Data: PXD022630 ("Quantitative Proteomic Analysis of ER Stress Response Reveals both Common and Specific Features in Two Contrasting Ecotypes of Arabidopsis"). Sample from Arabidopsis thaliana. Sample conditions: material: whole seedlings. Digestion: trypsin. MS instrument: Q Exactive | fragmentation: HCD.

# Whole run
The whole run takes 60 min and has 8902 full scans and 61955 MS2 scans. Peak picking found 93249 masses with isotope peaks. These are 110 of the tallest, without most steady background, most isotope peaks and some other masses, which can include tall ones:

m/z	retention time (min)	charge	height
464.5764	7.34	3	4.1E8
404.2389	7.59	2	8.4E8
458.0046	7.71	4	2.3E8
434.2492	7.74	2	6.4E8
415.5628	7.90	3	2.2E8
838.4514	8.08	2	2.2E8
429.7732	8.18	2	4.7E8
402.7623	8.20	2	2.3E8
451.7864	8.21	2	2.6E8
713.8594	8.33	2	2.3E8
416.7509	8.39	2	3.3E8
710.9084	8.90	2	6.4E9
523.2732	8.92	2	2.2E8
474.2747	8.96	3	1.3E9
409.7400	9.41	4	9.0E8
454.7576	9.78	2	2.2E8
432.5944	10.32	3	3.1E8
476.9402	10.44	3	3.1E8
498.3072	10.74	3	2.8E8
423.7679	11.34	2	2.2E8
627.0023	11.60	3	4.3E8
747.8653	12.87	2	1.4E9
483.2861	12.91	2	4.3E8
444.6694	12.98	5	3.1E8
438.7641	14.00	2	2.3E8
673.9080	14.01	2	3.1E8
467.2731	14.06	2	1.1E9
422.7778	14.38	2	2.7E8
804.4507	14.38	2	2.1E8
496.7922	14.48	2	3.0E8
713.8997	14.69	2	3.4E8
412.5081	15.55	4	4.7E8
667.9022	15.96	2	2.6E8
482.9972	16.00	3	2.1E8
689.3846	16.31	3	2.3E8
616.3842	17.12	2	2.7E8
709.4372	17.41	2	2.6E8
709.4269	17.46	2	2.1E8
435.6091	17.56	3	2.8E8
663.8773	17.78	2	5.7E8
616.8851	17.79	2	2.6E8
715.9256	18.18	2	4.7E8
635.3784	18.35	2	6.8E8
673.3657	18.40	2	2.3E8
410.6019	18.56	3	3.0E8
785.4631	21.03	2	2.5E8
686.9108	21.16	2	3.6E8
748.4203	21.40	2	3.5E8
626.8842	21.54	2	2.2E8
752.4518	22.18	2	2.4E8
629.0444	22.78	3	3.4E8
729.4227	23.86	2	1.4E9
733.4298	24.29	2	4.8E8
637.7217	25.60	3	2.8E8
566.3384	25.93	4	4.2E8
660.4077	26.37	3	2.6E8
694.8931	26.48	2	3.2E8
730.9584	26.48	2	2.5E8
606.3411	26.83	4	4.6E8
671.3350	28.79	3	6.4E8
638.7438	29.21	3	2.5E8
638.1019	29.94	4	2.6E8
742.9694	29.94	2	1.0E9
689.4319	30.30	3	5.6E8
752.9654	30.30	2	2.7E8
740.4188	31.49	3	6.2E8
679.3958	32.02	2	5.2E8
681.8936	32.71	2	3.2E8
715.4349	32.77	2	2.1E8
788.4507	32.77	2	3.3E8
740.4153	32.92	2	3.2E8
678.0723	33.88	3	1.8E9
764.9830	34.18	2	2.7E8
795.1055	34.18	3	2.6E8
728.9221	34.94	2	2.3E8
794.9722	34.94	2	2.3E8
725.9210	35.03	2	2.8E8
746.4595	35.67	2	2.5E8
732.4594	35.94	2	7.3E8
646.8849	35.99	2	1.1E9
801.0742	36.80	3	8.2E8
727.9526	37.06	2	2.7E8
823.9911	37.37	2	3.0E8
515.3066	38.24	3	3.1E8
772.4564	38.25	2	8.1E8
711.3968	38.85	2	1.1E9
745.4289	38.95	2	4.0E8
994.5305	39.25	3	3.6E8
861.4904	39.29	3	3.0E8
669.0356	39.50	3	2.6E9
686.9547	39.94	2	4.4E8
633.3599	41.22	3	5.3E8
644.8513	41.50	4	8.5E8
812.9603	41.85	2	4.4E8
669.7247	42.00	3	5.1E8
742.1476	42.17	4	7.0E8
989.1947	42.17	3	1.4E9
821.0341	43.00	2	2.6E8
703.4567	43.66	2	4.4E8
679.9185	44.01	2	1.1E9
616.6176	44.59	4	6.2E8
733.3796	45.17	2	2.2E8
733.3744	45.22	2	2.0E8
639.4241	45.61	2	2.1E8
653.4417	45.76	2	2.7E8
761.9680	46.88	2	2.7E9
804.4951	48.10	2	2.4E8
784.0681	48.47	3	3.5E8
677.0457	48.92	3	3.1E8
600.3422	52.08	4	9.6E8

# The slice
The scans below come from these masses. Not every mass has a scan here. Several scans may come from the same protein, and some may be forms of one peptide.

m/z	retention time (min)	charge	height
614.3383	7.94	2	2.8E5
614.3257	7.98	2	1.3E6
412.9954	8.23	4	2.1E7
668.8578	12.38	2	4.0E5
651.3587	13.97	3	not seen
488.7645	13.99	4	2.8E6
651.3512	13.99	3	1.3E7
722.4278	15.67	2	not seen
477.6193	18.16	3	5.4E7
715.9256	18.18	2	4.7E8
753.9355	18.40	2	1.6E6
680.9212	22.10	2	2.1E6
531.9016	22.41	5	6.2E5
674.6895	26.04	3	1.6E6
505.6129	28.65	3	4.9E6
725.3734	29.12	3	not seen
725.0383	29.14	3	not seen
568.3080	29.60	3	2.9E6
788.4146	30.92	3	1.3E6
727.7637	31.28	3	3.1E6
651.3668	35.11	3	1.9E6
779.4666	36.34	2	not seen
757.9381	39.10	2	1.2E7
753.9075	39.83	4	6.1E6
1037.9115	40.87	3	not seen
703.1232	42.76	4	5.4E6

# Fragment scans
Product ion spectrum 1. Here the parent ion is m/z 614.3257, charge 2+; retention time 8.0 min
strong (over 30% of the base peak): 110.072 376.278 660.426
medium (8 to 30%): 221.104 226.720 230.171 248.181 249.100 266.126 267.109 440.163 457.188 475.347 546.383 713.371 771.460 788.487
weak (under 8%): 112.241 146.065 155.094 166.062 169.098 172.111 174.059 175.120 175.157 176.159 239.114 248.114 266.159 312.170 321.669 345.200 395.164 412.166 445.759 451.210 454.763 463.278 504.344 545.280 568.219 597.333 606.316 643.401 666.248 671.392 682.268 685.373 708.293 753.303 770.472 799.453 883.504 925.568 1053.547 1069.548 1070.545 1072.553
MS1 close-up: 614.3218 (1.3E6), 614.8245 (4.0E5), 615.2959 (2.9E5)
Top hit: [Acetyl]-MEHQNAVK[TMT6plex], probability 99%
Ion assignments:
* 110.072 = H immonium
* 146.065 = a1
* 174.059 = b1
* 230.171 = intact tag
* 239.114 = int(EH-CO)
* 249.100 = int(EH-H2O)
* 266.126 = int(HQ)
* 267.109 = int(EH)
* 376.278 = y1
* 395.164 = int(EHQ)
* 412.166 = a3
* 440.163 = b3
* 451.210 = int(HQNA)
* 454.763 = y6-NH3++
* 463.278 = y6++
* 475.347 = y2
* 546.383 = y3
* 568.219 = b4
* 643.401 = y4-NH3
* 660.426 = y4
* 682.268 = b5
* 753.303 = b6
* 771.460 = y5-NH3
* 788.487 = y5

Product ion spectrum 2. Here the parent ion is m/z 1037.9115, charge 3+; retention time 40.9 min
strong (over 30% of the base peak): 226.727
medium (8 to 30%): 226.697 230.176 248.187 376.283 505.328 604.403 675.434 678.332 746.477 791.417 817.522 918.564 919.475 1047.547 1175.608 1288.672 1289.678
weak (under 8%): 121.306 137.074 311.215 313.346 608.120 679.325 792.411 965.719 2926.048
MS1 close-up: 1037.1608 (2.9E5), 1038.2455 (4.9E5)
Top hit: [TMT6plex]-EGMMLQQQLPLGAGLDGPQTAAAVEK[TMT6plex], probability 99%
Ion assignments:
* 230.176 = intact tag
* 376.283 = y1
* 505.328 = y2
* 604.403 = y3
* 675.434 = y4
* 678.332 = b4
* 679.325 = b4 M+1
* 746.477 = y5
* 791.417 = b5
* 792.411 = b5 M+1
* 817.522 = y6
* 918.564 = y7
* 919.475 = b6
* 1047.547 = b7
* 1175.608 = b8
* 1288.672 = b9
* 1289.678 = b9 M+1

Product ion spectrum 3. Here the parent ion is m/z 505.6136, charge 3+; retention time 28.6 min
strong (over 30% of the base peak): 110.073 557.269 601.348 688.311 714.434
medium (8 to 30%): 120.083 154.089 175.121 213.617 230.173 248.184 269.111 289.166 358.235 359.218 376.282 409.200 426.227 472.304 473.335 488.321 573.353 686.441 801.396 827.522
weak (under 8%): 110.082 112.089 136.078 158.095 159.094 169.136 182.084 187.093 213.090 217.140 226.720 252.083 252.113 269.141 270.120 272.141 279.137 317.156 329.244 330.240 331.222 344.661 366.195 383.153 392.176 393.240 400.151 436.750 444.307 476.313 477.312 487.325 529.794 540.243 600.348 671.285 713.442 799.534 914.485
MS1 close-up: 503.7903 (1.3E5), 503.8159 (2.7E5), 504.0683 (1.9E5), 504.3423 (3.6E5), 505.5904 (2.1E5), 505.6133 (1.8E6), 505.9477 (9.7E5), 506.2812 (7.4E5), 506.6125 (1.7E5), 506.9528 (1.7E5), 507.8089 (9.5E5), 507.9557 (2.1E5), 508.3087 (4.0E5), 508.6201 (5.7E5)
Top hit: [TMT6plex]-ELELLMMHNR, probability 99%
Ion assignments:
* 110.073 = H immonium
* 112.089 = R-NH3 immonium
* 158.095 = y1-NH3
* 175.121 = y1
* 213.617 = y3++
* 230.173 = intact tag
* 252.113 = int(HN)
* 269.111 = int(MH)
* 272.141 = y2-NH3
* 279.137 = y4++
* 289.166 = y2
* 331.222 = a1
* 344.661 = y5++
* 359.218 = b1
* 383.153 = int(MHN)
* 400.151 = int(MMH)
* 409.200 = y3-NH3
* 426.227 = y3
* 444.307 = a2
* 472.304 = b2
* 540.243 = y4-NH3
* 557.269 = y4
* 573.353 = a3
* 601.348 = b3
* 671.285 = y5-NH3
* 686.441 = a4
* 688.311 = y5
* 714.434 = b4
* 799.534 = a5
* 801.396 = y6
* 827.522 = b5
* 914.485 = y7

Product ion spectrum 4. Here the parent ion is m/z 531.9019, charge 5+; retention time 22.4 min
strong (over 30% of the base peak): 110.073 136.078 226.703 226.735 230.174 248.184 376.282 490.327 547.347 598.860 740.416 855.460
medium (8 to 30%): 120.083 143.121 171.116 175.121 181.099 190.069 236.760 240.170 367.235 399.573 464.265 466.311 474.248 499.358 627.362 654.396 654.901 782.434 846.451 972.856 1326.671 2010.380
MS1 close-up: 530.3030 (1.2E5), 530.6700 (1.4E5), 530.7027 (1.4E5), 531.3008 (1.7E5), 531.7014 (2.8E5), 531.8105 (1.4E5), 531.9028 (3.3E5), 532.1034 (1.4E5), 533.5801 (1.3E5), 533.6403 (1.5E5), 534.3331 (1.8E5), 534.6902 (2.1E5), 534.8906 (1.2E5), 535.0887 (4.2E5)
Top hit: no confident match

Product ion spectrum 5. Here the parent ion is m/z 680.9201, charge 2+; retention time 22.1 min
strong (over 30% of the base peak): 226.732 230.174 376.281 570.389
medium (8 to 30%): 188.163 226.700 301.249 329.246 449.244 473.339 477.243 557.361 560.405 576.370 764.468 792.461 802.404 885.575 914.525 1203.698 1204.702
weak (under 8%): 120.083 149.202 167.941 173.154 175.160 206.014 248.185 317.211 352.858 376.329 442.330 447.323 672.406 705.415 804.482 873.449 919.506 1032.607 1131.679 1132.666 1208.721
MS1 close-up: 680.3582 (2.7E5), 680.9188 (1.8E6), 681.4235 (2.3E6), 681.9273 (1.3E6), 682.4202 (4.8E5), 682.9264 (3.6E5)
Top hit: [TMT6plex]-VIDVEEAK[TMT6plex], probability 99%
Ion assignments:
* 230.174 = intact tag
* 301.249 = a1
* 329.246 = b1
* 376.281 = y1
* 442.330 = b2
* 447.323 = y2
* 557.361 = b3
* 576.370 = y3
* 672.406 = p-NH3++
* 705.415 = y4
* 804.482 = y5
* 914.525 = b6
* 919.506 = y6
* 1032.607 = y7

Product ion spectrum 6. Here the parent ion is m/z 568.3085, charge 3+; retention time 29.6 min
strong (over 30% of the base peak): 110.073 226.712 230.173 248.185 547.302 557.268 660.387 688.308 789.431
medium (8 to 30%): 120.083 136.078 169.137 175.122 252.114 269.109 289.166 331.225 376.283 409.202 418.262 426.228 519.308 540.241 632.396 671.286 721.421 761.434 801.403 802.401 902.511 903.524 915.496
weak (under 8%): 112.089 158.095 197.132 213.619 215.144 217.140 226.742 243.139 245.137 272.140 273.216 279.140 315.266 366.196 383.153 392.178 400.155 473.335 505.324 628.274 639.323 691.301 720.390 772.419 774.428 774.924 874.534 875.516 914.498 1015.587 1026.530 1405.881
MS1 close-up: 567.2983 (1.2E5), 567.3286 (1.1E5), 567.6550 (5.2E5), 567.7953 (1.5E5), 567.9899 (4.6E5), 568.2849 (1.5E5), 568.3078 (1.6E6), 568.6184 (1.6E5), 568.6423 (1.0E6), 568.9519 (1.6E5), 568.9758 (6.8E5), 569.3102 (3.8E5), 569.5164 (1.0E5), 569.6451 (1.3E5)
Against scan 3, this peptide measures about 188.08 Da heavier. Shared peaks include that scan's y2, y3, y3++, y4, y4++, y5, y6 and y7. Moved by the same mass: scan 3's b1 to 547.302 (b3 here), b2 to 660.387 (b4 here), b3 to 789.431 (b5 here), b4 to 902.511 (b6 here), b5 to 1015.587 (b7 here).
Top hit: [TMT6plex]-TSELELLMMHNR, probability 99%
Ion assignments:
* 110.073 = H immonium
* 112.089 = R-NH3 immonium
* 158.095 = y1-NH3
* 175.122 = y1
* 213.619 = y3++
* 215.144 = int(EL-CO)
* 217.140 = int(LM-CO)
* 230.173 = intact tag
* 243.139 = int(EL)
* 245.137 = int(LM)
* 252.114 = int(HN)
* 269.109 = int(MH)
* 272.140 = y2-NH3
* 279.140 = y4++
* 289.166 = y2
* 331.225 = b1
* 383.153 = int(MHN)
* 400.155 = int(MMH)
* 409.202 = y3-NH3
* 418.262 = b2
* 426.228 = y3
* 519.308 = a3
* 540.241 = y4-NH3
* 547.302 = b3
* 557.268 = y4
* 632.396 = a4
* 660.387 = b4
* 671.286 = y5-NH3
* 688.308 = y5
* 761.434 = a5
* 789.431 = b5
* 801.403 = y6
* 874.534 = a6
* 902.511 = b6
* 914.498 = y7
* 1015.587 = b7
* 1026.530 = y8-NH3

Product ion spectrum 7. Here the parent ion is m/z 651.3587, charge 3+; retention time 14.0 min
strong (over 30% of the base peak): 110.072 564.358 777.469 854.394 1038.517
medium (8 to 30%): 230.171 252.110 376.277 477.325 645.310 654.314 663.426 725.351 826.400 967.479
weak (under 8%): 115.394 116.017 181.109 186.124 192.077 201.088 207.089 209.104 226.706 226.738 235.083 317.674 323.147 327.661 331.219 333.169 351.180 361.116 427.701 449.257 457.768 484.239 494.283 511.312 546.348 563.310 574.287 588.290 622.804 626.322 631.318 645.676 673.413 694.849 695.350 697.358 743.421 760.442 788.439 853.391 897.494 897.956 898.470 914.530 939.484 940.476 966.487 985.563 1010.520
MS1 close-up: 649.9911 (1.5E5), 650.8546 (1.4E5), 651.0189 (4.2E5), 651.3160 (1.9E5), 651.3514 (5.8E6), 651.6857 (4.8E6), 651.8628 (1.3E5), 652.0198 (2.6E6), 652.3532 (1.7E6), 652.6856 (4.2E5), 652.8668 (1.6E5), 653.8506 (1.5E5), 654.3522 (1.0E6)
Top hit: [TMT6plex]-TYC[Carbamidomethyl]AEIAHNVSTK[TMT6plex], probability 99%
Ion assignments:
* 110.072 = H immonium
* 181.109 = int(AH-CO)
* 201.088 = int(AE)
* 209.104 = int(AH)
* 230.171 = intact tag
* 252.110 = int(HN)
* 323.147 = int(AHN)
* 331.219 = b1
* 351.180 = int(HNV)
* 361.116 = int(C[Carbamidomethyl]AE)
* 376.277 = y1
* 449.257 = y6-NH3++
* 457.768 = y6++
* 477.325 = y2
* 494.283 = b2
* 546.348 = y3-H2O
* 564.358 = y3
* 588.290 = b8++
* 626.322 = a3
* 645.310 = b9++
* 645.676 = p-NH3+++
* 654.314 = b3
* 663.426 = y4
* 694.849 = b10++
* 695.350 = b10++ M+1
* 697.358 = a4
* 725.351 = b4
* 760.442 = y5-NH3
* 777.469 = y5
* 826.400 = a5
* 854.394 = b5
* 897.494 = y6-NH3
* 914.530 = y6
* 939.484 = a6
* 940.476 = a6 M+1
* 967.479 = b6
* 985.563 = y7
* 1010.520 = a7
* 1038.517 = b7

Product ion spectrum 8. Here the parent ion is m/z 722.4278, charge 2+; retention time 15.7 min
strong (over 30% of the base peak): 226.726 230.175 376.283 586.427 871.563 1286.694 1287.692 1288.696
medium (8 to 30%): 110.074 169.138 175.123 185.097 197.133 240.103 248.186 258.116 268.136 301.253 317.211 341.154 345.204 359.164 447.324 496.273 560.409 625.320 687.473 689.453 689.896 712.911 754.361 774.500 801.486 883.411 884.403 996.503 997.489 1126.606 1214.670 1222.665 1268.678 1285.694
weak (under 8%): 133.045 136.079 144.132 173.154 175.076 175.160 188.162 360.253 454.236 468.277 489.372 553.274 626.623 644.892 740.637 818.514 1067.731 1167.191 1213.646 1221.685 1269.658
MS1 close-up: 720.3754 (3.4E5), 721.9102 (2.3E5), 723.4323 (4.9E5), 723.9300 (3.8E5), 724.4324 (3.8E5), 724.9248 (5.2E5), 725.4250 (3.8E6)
Top hit: no reliable match

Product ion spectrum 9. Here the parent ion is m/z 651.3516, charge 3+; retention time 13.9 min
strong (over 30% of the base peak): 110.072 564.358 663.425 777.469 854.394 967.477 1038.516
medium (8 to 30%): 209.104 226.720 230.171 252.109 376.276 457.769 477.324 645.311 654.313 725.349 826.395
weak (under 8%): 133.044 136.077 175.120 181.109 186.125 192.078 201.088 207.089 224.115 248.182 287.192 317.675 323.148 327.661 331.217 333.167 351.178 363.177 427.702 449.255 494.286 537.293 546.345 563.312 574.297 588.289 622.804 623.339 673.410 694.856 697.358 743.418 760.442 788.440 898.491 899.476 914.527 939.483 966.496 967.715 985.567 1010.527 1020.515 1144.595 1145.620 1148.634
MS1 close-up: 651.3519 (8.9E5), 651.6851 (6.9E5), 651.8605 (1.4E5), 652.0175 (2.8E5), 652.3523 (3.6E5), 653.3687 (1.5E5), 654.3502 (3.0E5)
Same precursor as scan 7 and at about the same time. Recurring here: that scan's y1, y2, y3, y4, y5, y6, y6++ and y7.
Top hit: [TMT6plex]-TYC[Carbamidomethyl]AEIAHNVSTK[TMT6plex], probability 99%
Ion assignments:
* 110.072 = H immonium
* 133.044 = C(cam) immonium
* 136.077 = Y immonium
* 181.109 = int(AH-CO)
* 201.088 = int(AE)
* 209.104 = int(AH)
* 224.115 = int(HN-CO)
* 230.171 = intact tag
* 252.109 = int(HN)
* 323.148 = int(AHN)
* 331.217 = b1
* 351.178 = int(HNV)
* 376.276 = y1
* 449.255 = y6-NH3++
* 457.769 = y6++
* 477.324 = y2
* 494.286 = b2
* 546.345 = y3-H2O
* 564.358 = y3
* 588.289 = b8++
* 645.311 = b9++
* 654.313 = b3
* 663.425 = y4
* 697.358 = a4
* 725.349 = b4
* 760.442 = y5-NH3
* 777.469 = y5
* 826.395 = a5
* 854.394 = b5
* 914.527 = y6
* 939.483 = a6
* 967.477 = b6
* 985.567 = y7
* 1010.527 = a7
* 1020.515 = b7-H2O
* 1038.516 = b7

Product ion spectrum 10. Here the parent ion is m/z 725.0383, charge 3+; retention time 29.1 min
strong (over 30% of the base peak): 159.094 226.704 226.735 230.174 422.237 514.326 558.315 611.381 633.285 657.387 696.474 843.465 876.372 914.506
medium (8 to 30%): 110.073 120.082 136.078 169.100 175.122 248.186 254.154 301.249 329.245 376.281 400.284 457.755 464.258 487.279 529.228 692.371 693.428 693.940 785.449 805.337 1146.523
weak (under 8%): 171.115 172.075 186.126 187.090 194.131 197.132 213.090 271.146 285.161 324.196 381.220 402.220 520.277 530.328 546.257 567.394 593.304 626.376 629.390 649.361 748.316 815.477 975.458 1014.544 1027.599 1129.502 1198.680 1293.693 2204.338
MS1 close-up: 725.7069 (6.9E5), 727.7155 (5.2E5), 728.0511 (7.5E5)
Top hit: [TMT6plex]-EQAVWALGNVAGDSPNC[Carbamidomethyl]R, probability 99%
Ion assignments:
* 159.094 = W immonium
* 171.115 = int(AV)
* 172.075 = int(GN)
* 175.122 = y1
* 230.174 = intact tag
* 271.146 = int(GNV)
* 285.161 = int(LGN)
* 487.279 = b2
* 529.228 = y4-NH3
* 530.328 = a3
* 546.257 = y4
* 558.315 = b3
* 629.390 = a4
* 633.285 = y5
* 657.387 = b4
* 748.316 = y6
* 805.337 = y7
* 815.477 = a5
* 843.465 = b5
* 876.372 = y8
* 914.506 = b6
* 975.458 = y9
* 1027.599 = b7
* 1129.502 = y11-NH3
* 1146.523 = y11
* 1198.680 = b9

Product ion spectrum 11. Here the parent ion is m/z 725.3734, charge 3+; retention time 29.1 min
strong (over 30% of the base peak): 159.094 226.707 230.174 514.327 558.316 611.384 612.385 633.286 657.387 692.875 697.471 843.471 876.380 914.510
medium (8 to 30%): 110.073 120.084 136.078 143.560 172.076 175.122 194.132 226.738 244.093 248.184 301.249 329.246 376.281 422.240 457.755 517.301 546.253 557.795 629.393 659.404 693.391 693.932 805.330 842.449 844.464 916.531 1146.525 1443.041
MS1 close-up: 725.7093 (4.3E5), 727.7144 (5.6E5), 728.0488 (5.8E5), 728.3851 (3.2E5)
Top hit: [TMT6plex]-EQAVWALGNVAGDSPNC[Carbamidomethyl]R with an M+1 precursor, probability 99%
Ion assignments:
* 159.094 = W immonium
* 175.122 = y1
* 230.174 = intact tag
* 244.093 = int(AGD)
* 546.253 = y4
* 558.316 = b3
* 629.393 = a4
* 633.286 = y5
* 657.387 = b4
* 805.330 = y7
* 843.471 = b5
* 844.464 = b5 M+1
* 876.380 = y8
* 914.510 = b6
* 1146.525 = y11

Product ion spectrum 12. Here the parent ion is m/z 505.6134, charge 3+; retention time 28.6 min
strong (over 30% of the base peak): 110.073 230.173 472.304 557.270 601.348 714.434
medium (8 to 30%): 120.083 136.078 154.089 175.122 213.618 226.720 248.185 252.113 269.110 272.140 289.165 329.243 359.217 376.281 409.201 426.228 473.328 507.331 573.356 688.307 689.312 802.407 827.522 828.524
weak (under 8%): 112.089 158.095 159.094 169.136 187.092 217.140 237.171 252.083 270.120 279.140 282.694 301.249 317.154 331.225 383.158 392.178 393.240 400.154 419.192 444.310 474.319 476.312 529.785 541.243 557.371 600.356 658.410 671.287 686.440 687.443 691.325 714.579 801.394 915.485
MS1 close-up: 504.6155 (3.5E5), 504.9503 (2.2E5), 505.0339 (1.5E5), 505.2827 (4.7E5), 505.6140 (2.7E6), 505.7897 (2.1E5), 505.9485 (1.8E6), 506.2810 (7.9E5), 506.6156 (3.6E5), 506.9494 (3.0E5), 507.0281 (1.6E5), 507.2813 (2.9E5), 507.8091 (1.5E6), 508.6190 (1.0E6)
Same precursor as scan 3 and at about the same time. Shared peaks include that scan's y1, y2, y3, y3++, y4, y4++, y5 and y6.
Top hit: [TMT6plex]-ELELLMMHNR, probability 99%
Ion assignments:
* 110.073 = H immonium
* 112.089 = R-NH3 immonium
* 158.095 = y1-NH3
* 175.122 = y1
* 213.618 = y3++
* 230.173 = intact tag
* 252.113 = int(HN)
* 269.110 = int(MH)
* 272.140 = y2-NH3
* 279.140 = y4++
* 289.165 = y2
* 331.225 = a1
* 359.217 = b1
* 383.158 = int(MHN)
* 400.154 = int(MMH)
* 409.201 = y3-NH3
* 426.228 = y3
* 444.310 = a2
* 472.304 = b2
* 557.270 = y4
* 573.356 = a3
* 601.348 = b3
* 671.287 = y5-NH3
* 686.440 = a4
* 688.307 = y5
* 714.434 = b4
* 801.394 = y6
* 827.522 = b5

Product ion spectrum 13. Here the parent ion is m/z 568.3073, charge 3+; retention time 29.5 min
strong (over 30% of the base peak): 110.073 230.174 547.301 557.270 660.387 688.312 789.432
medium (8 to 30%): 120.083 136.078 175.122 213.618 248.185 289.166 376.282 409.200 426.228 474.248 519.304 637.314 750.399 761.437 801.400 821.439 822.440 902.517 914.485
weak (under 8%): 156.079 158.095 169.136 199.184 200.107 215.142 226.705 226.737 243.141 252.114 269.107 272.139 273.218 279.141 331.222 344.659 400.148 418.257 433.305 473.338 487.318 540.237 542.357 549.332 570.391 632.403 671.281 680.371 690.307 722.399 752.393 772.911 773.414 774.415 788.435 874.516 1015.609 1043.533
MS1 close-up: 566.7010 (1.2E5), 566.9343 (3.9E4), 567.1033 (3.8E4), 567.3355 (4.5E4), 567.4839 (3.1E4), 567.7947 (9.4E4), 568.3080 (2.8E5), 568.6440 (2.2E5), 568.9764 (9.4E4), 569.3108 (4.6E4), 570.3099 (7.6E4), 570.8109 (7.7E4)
The same precursor as scan 6 and at about the same time. The peaks in common include that scan's y2, y3, y3++, y4, y4++, y5, y6 and y7.
Top hit: [TMT6plex]-TSELELLMMHNR, probability 99%
Ion assignments:
* 110.073 = H immonium
* 158.095 = y1-NH3
* 175.122 = y1
* 213.618 = y3++
* 215.142 = int(EL-CO)
* 230.174 = intact tag
* 243.141 = int(EL)
* 252.114 = int(HN)
* 269.107 = int(MH)
* 272.139 = y2-NH3
* 279.141 = y4++
* 289.166 = y2
* 331.222 = b1
* 344.659 = y5++
* 400.148 = int(MMH)
* 409.200 = y3-NH3
* 418.257 = b2
* 426.228 = y3
* 519.304 = a3
* 547.301 = b3
* 557.270 = y4
* 660.387 = b4
* 671.281 = y5-NH3
* 688.312 = y5
* 761.437 = a5
* 789.432 = b5
* 801.400 = y6
* 874.516 = a6
* 902.517 = b6
* 914.485 = y7
* 1015.609 = b7
* 1043.533 = y8

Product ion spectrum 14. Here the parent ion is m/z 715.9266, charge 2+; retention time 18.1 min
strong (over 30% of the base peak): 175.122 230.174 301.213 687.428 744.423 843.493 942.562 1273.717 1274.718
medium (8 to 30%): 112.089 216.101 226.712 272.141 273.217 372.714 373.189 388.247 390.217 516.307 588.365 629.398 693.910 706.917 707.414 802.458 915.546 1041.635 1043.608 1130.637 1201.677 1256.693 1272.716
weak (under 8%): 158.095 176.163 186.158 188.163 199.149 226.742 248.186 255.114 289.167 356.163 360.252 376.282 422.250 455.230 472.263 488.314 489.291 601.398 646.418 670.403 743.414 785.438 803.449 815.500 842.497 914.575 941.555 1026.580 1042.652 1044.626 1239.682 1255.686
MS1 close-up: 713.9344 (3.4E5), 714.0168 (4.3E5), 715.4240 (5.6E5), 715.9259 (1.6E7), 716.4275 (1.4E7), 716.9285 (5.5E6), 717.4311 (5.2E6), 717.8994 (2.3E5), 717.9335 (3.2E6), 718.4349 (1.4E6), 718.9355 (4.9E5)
Top hit: [TMT6plex]-ASQLDVVVTNR, probability 99%
Ion assignments:
* 112.089 = R-NH3 immonium
* 158.095 = y1-NH3
* 175.122 = y1
* 199.149 = int(VV)
* 216.101 = int(SQ)
* 230.174 = intact tag
* 272.141 = y2-NH3
* 273.217 = a1
* 289.167 = y2
* 301.213 = b1
* 360.252 = a2
* 373.189 = y3-NH3
* 388.247 = b2
* 390.217 = y3
* 472.263 = y4-NH3
* 488.314 = a3
* 489.291 = y4
* 516.307 = b3
* 601.398 = a4
* 629.398 = b4
* 670.403 = y6-NH3
* 687.428 = y6
* 706.917 = p-H2O++
* 707.414 = p-NH3++
* 744.423 = b5
* 785.438 = y7-NH3
* 802.458 = y7
* 803.449 = y7 M+1
* 815.500 = a6
* 843.493 = b6
* 914.575 = a7
* 915.546 = y8
* 942.562 = b7
* 1026.580 = y9-NH3
* 1041.635 = b8
* 1042.652 = b8 M+1
* 1043.608 = y9
* 1044.626 = y9 M+1
* 1130.637 = y10

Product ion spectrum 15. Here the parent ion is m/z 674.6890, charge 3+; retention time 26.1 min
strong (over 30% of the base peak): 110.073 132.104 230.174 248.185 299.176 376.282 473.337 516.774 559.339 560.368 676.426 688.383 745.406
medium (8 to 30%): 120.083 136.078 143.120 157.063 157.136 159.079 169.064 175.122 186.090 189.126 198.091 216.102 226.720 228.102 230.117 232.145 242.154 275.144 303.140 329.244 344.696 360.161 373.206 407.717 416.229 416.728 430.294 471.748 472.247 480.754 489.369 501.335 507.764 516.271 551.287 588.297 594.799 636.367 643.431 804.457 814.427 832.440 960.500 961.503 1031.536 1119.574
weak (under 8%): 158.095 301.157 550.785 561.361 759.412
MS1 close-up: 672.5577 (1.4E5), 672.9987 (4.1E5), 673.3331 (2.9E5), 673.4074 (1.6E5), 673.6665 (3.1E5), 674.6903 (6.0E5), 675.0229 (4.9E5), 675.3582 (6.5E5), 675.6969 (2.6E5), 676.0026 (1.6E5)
Top hit: [TMT6plex]-VTEEGSQASSSSAAAIQGL, probability 99%
Ion assignments:
* 132.104 = y1
* 189.126 = y2
* 230.117 = int(SAA)
* 230.174 = intact tag
* 299.176 = y3-H2O
* 301.157 = int(SAAA)
* 329.244 = b1
* 430.294 = b2
* 559.339 = b3
* 688.383 = b4
* 745.406 = b5
* 814.427 = b6-H2O
* 832.440 = b6
* 960.500 = b7
* 961.503 = b7 M+1
* 1031.536 = b8

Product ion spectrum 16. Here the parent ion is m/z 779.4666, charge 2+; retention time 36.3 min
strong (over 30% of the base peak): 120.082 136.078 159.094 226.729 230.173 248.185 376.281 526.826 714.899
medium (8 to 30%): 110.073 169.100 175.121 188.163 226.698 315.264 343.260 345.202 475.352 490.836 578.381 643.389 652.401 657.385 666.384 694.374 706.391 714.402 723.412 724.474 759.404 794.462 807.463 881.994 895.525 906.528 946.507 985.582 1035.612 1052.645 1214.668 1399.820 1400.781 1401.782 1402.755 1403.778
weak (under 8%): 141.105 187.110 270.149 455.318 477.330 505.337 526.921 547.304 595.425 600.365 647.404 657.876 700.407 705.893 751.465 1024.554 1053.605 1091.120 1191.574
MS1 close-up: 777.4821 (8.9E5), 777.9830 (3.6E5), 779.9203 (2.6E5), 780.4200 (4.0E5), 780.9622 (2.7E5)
Top hit: [TMT6plex]-SETFLVFEK[TMT6plex], probability 99%
Ion assignments:
* 120.082 = F immonium
* 230.173 = intact tag
* 376.281 = y1
* 547.304 = b3
* 652.401 = y3
* 666.384 = a4
* 694.374 = b4
* 751.465 = y4
* 807.463 = b5
* 906.528 = b6
* 1053.605 = b7

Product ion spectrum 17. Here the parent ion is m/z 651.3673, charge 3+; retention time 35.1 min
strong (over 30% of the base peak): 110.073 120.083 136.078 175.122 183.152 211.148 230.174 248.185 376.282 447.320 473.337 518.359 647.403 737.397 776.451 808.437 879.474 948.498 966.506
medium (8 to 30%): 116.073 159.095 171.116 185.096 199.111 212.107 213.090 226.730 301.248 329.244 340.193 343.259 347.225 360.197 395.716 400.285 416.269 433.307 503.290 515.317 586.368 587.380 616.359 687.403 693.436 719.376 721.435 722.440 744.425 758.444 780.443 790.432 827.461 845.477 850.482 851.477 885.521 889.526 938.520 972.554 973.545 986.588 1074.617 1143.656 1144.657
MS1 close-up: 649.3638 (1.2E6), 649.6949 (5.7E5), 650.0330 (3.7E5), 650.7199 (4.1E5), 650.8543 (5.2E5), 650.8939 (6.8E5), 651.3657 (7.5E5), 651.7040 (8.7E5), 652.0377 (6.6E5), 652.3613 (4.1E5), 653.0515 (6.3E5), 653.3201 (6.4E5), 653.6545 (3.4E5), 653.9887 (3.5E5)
Top hit: [TMT6plex]-LC[Carbamidomethyl]FSAASPLEEAAK[TMT6plex], probability 99%
Ion assignments:
* 120.083 = F immonium
* 183.152 = int(PL-CO)
* 185.096 = int(SP)
* 211.148 = int(PL)
* 230.174 = intact tag
* 340.193 = int(PLE)
* 343.259 = b1
* 376.282 = y1
* 447.320 = y2
* 503.290 = b2
* 518.359 = y3
* 647.403 = y4
* 737.397 = b4
* 758.444 = y5-H2O
* 776.451 = y5
* 780.443 = a5
* 790.432 = b5-H2O
* 808.437 = b5
* 851.477 = a6
* 879.474 = b6
* 889.526 = y6
* 938.520 = a7
* 948.498 = b7-H2O
* 966.506 = b7
* 986.588 = y7
* 1144.657 = y9

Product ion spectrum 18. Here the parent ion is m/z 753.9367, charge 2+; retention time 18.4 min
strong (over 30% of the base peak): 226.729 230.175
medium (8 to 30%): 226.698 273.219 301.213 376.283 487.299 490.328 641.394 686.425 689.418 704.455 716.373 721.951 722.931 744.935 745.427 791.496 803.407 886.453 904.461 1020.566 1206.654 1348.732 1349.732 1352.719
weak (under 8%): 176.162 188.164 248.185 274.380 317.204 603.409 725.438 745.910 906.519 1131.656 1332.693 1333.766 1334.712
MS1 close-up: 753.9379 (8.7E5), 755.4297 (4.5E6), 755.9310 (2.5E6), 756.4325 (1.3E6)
Top hit: [TMT6plex]-AWNDSTLNK[TMT6plex], probability 99%
Ion assignments:
* 230.175 = intact tag
* 273.219 = a1
* 301.213 = b1
* 376.283 = y1
* 487.299 = b2
* 490.328 = y2
* 603.409 = y3
* 704.455 = y4
* 716.373 = b4
* 744.935 = p-H2O++
* 745.427 = p-NH3++
* 791.496 = y5
* 803.407 = b5
* 886.453 = b6-H2O
* 904.461 = b6
* 906.519 = y6
* 1020.566 = y7
* 1206.654 = y8

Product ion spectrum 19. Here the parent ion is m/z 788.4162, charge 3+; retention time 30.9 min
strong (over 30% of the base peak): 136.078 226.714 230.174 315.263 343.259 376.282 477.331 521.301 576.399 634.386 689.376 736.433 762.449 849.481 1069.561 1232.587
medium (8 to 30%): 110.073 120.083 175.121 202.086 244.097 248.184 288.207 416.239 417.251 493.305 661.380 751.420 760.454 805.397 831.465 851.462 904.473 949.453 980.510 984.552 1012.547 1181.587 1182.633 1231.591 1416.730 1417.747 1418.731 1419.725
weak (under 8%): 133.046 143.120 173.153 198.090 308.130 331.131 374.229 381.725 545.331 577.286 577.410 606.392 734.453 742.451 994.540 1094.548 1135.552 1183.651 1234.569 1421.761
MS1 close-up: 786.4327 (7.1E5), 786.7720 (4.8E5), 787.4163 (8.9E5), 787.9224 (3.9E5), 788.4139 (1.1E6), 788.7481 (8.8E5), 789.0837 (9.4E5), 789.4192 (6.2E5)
Top hit: [TMT6plex]-SGFLQSYGLSNEDC[Carbamidomethyl]VTK[TMT6plex], probability 99%
Ion assignments:
* 120.083 = F immonium
* 133.046 = C(cam) immonium
* 136.078 = Y immonium
* 202.086 = int(SN)
* 230.174 = intact tag
* 244.097 = int(NE)
* 308.130 = int(SYG)
* 331.131 = int(SNE)
* 374.229 = b2
* 376.282 = y1
* 477.331 = y2
* 493.305 = a3
* 521.301 = b3
* 576.399 = y3
* 577.410 = y3 M+1
* 606.392 = a4
* 634.386 = b4
* 734.453 = a5
* 736.433 = y4
* 762.449 = b5
* 831.465 = b6-H2O
* 849.481 = b6
* 851.462 = y5
* 980.510 = y6
* 984.552 = a7
* 994.540 = b7-H2O
* 1012.547 = b7
* 1069.561 = b8
* 1094.548 = y7
* 1181.587 = y8

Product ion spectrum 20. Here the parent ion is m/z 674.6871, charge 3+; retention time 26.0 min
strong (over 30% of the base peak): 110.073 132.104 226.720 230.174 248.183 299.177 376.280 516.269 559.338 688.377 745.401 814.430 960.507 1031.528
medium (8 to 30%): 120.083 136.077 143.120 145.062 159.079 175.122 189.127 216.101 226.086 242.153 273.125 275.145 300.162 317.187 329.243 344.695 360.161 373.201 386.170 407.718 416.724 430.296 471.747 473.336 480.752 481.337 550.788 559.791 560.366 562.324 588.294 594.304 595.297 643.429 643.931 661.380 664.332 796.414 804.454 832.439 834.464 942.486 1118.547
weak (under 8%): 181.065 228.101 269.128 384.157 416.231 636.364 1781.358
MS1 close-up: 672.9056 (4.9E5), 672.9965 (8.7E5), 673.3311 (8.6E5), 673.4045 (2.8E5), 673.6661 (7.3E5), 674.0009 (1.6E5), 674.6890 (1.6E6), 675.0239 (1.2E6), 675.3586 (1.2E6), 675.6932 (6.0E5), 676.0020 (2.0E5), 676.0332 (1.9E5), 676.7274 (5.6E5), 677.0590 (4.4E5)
Same precursor as scan 15 and at about the same time. Recurring here: that scan's b3, b4, b5, b6, b7, b8, y1 and y2.
Top hit: [TMT6plex]-VTEEGSQASSSSAAAIQGL, probability 99%
Ion assignments:
* 132.104 = y1
* 189.127 = y2
* 230.174 = intact tag
* 273.125 = int(GSQ)
* 299.177 = y3-H2O
* 300.162 = y3-NH3
* 317.187 = y3
* 329.243 = b1
* 430.296 = b2
* 559.338 = b3
* 688.377 = b4
* 745.401 = b5
* 814.430 = b6-H2O
* 832.439 = b6
* 942.486 = b7-H2O
* 960.507 = b7
* 1031.528 = b8
* 1118.547 = b9

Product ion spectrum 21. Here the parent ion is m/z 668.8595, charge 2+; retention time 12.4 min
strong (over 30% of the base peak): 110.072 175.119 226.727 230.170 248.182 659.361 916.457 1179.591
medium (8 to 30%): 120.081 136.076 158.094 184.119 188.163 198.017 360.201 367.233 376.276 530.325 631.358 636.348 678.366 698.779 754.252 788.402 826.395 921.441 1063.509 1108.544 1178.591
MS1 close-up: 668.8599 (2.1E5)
Top hit: [TMT6plex]-SVNEEQFVR, probability 99%
Ion assignments:
* 120.081 = F immonium
* 158.094 = y1-NH3
* 175.119 = y1
* 230.170 = intact tag
* 530.325 = b3
* 631.358 = a4
* 659.361 = b4
* 678.366 = y5
* 788.402 = b5
* 916.457 = b6
* 921.441 = y7
* 1063.509 = b7

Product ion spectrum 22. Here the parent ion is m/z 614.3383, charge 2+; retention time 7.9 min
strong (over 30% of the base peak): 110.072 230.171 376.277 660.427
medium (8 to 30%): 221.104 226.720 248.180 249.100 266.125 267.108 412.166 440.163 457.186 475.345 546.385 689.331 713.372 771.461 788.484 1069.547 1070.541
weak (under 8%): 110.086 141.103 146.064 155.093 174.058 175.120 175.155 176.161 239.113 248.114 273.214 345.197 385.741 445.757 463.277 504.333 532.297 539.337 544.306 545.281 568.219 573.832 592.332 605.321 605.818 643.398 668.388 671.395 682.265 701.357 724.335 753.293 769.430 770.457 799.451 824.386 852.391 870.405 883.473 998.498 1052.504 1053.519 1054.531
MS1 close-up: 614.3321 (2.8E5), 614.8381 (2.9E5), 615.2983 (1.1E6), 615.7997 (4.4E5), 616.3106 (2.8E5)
The same precursor as scan 1 and at about the same time. Shared peaks include scan 1's b5, b6, y1, y2, y3, y4, y5 and y6++.
Top hit: [Acetyl]-MEHQNAVK[TMT6plex], probability 90%
Ion assignments:
* 110.072 = H immonium
* 146.064 = a1
* 174.058 = b1
* 230.171 = intact tag
* 239.113 = int(EH-CO)
* 249.100 = int(EH-H2O)
* 266.125 = int(HQ)
* 267.108 = int(EH)
* 376.277 = y1
* 412.166 = a3
* 440.163 = b3
* 463.277 = y6++
* 475.345 = y2
* 546.385 = y3
* 568.219 = b4
* 605.321 = p-H2O++
* 605.818 = p-NH3++
* 643.398 = y4-NH3
* 660.427 = y4
* 682.265 = b5
* 753.293 = b6
* 771.461 = y5-NH3
* 788.484 = y5

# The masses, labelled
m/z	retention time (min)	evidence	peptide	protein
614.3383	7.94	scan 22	[Acetyl]-MEHQNAVK[TMT6plex]	MOS14
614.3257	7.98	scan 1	[Acetyl]-MEHQNAVK[TMT6plex]	MOS14
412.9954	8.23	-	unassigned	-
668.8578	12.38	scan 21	[TMT6plex]-SVNEEQFVR	MOS14
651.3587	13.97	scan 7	[TMT6plex]-TYC[Carbamidomethyl]AEIAHNVSTK[TMT6plex]	RPL32A
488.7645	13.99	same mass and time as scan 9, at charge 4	[TMT6plex]-TYC[Carbamidomethyl]AEIAHNVSTK[TMT6plex]	RPL32A
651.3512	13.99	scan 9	[TMT6plex]-TYC[Carbamidomethyl]AEIAHNVSTK[TMT6plex]	RPL32A
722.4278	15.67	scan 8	unassigned	-
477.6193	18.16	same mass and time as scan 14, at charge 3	[TMT6plex]-ASQLDVVVTNR	RPL32A
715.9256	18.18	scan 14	[TMT6plex]-ASQLDVVVTNR	RPL32A
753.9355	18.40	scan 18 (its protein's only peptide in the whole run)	[TMT6plex]-AWNDSTLNK[TMT6plex]	HMA1 (rests on one peptide)
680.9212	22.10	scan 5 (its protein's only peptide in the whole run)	[TMT6plex]-VIDVEEAK[TMT6plex]	DTX19 (rests on one peptide)
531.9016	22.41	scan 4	unassigned	-
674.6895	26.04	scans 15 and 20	[TMT6plex]-VTEEGSQASSSSAAAIQGL	F14P3.15
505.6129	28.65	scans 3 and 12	[TMT6plex]-ELELLMMHNR	RPL32A (or a close relative)
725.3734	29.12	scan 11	[TMT6plex]-EQAVWALGNVAGDSPNC[Carbamidomethyl]R with an M+1 precursor	IMPA4
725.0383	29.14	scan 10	[TMT6plex]-EQAVWALGNVAGDSPNC[Carbamidomethyl]R	IMPA4
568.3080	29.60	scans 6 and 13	[TMT6plex]-TSELELLMMHNR	RPL32A (or a close relative)
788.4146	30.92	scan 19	[TMT6plex]-SGFLQSYGLSNEDC[Carbamidomethyl]VTK[TMT6plex]	F14P3.15
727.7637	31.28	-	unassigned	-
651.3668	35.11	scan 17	[TMT6plex]-LC[Carbamidomethyl]FSAASPLEEAAK[TMT6plex]	MOS14
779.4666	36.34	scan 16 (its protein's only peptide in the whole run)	[TMT6plex]-SETFLVFEK[TMT6plex]	NDX (rests on one peptide)
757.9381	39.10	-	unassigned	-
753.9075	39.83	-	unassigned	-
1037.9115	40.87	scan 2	[TMT6plex]-EGMMLQQQLPLGAGLDGPQTAAAVEK[TMT6plex]	IMPA4
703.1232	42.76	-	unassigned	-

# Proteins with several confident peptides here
- Scans 1, 17, 21 and 22: 3 peptides of Transportin MOS14 (MOS14, Q8GUL2). These scans cover residues 1-8, 606-619 and 824-832 of its 958 residues.
- Scans 2, 10 and 11: 2 peptides of Importin subunit alpha-4 (IMPA4, O80480). These scans cover residues 51-76 and 183-200 of its 538 residues.
- Scans 3, 6, 7, 9, 12, 13 and 14: 4 peptides of Large ribosomal subunit protein eL32z (RPL32A, P49211). These scans cover residues 80-104 and 113-123 of its 133 residues. 2 of the peptides could also come from a close relative.
- Scans 15, 19 and 20: 2 peptides of Eukaryotic translation initiation factor 3 subunit M (F14P3.15, Q8W4A0). These scans cover residues 282-298 and 396-414 of its 417 residues.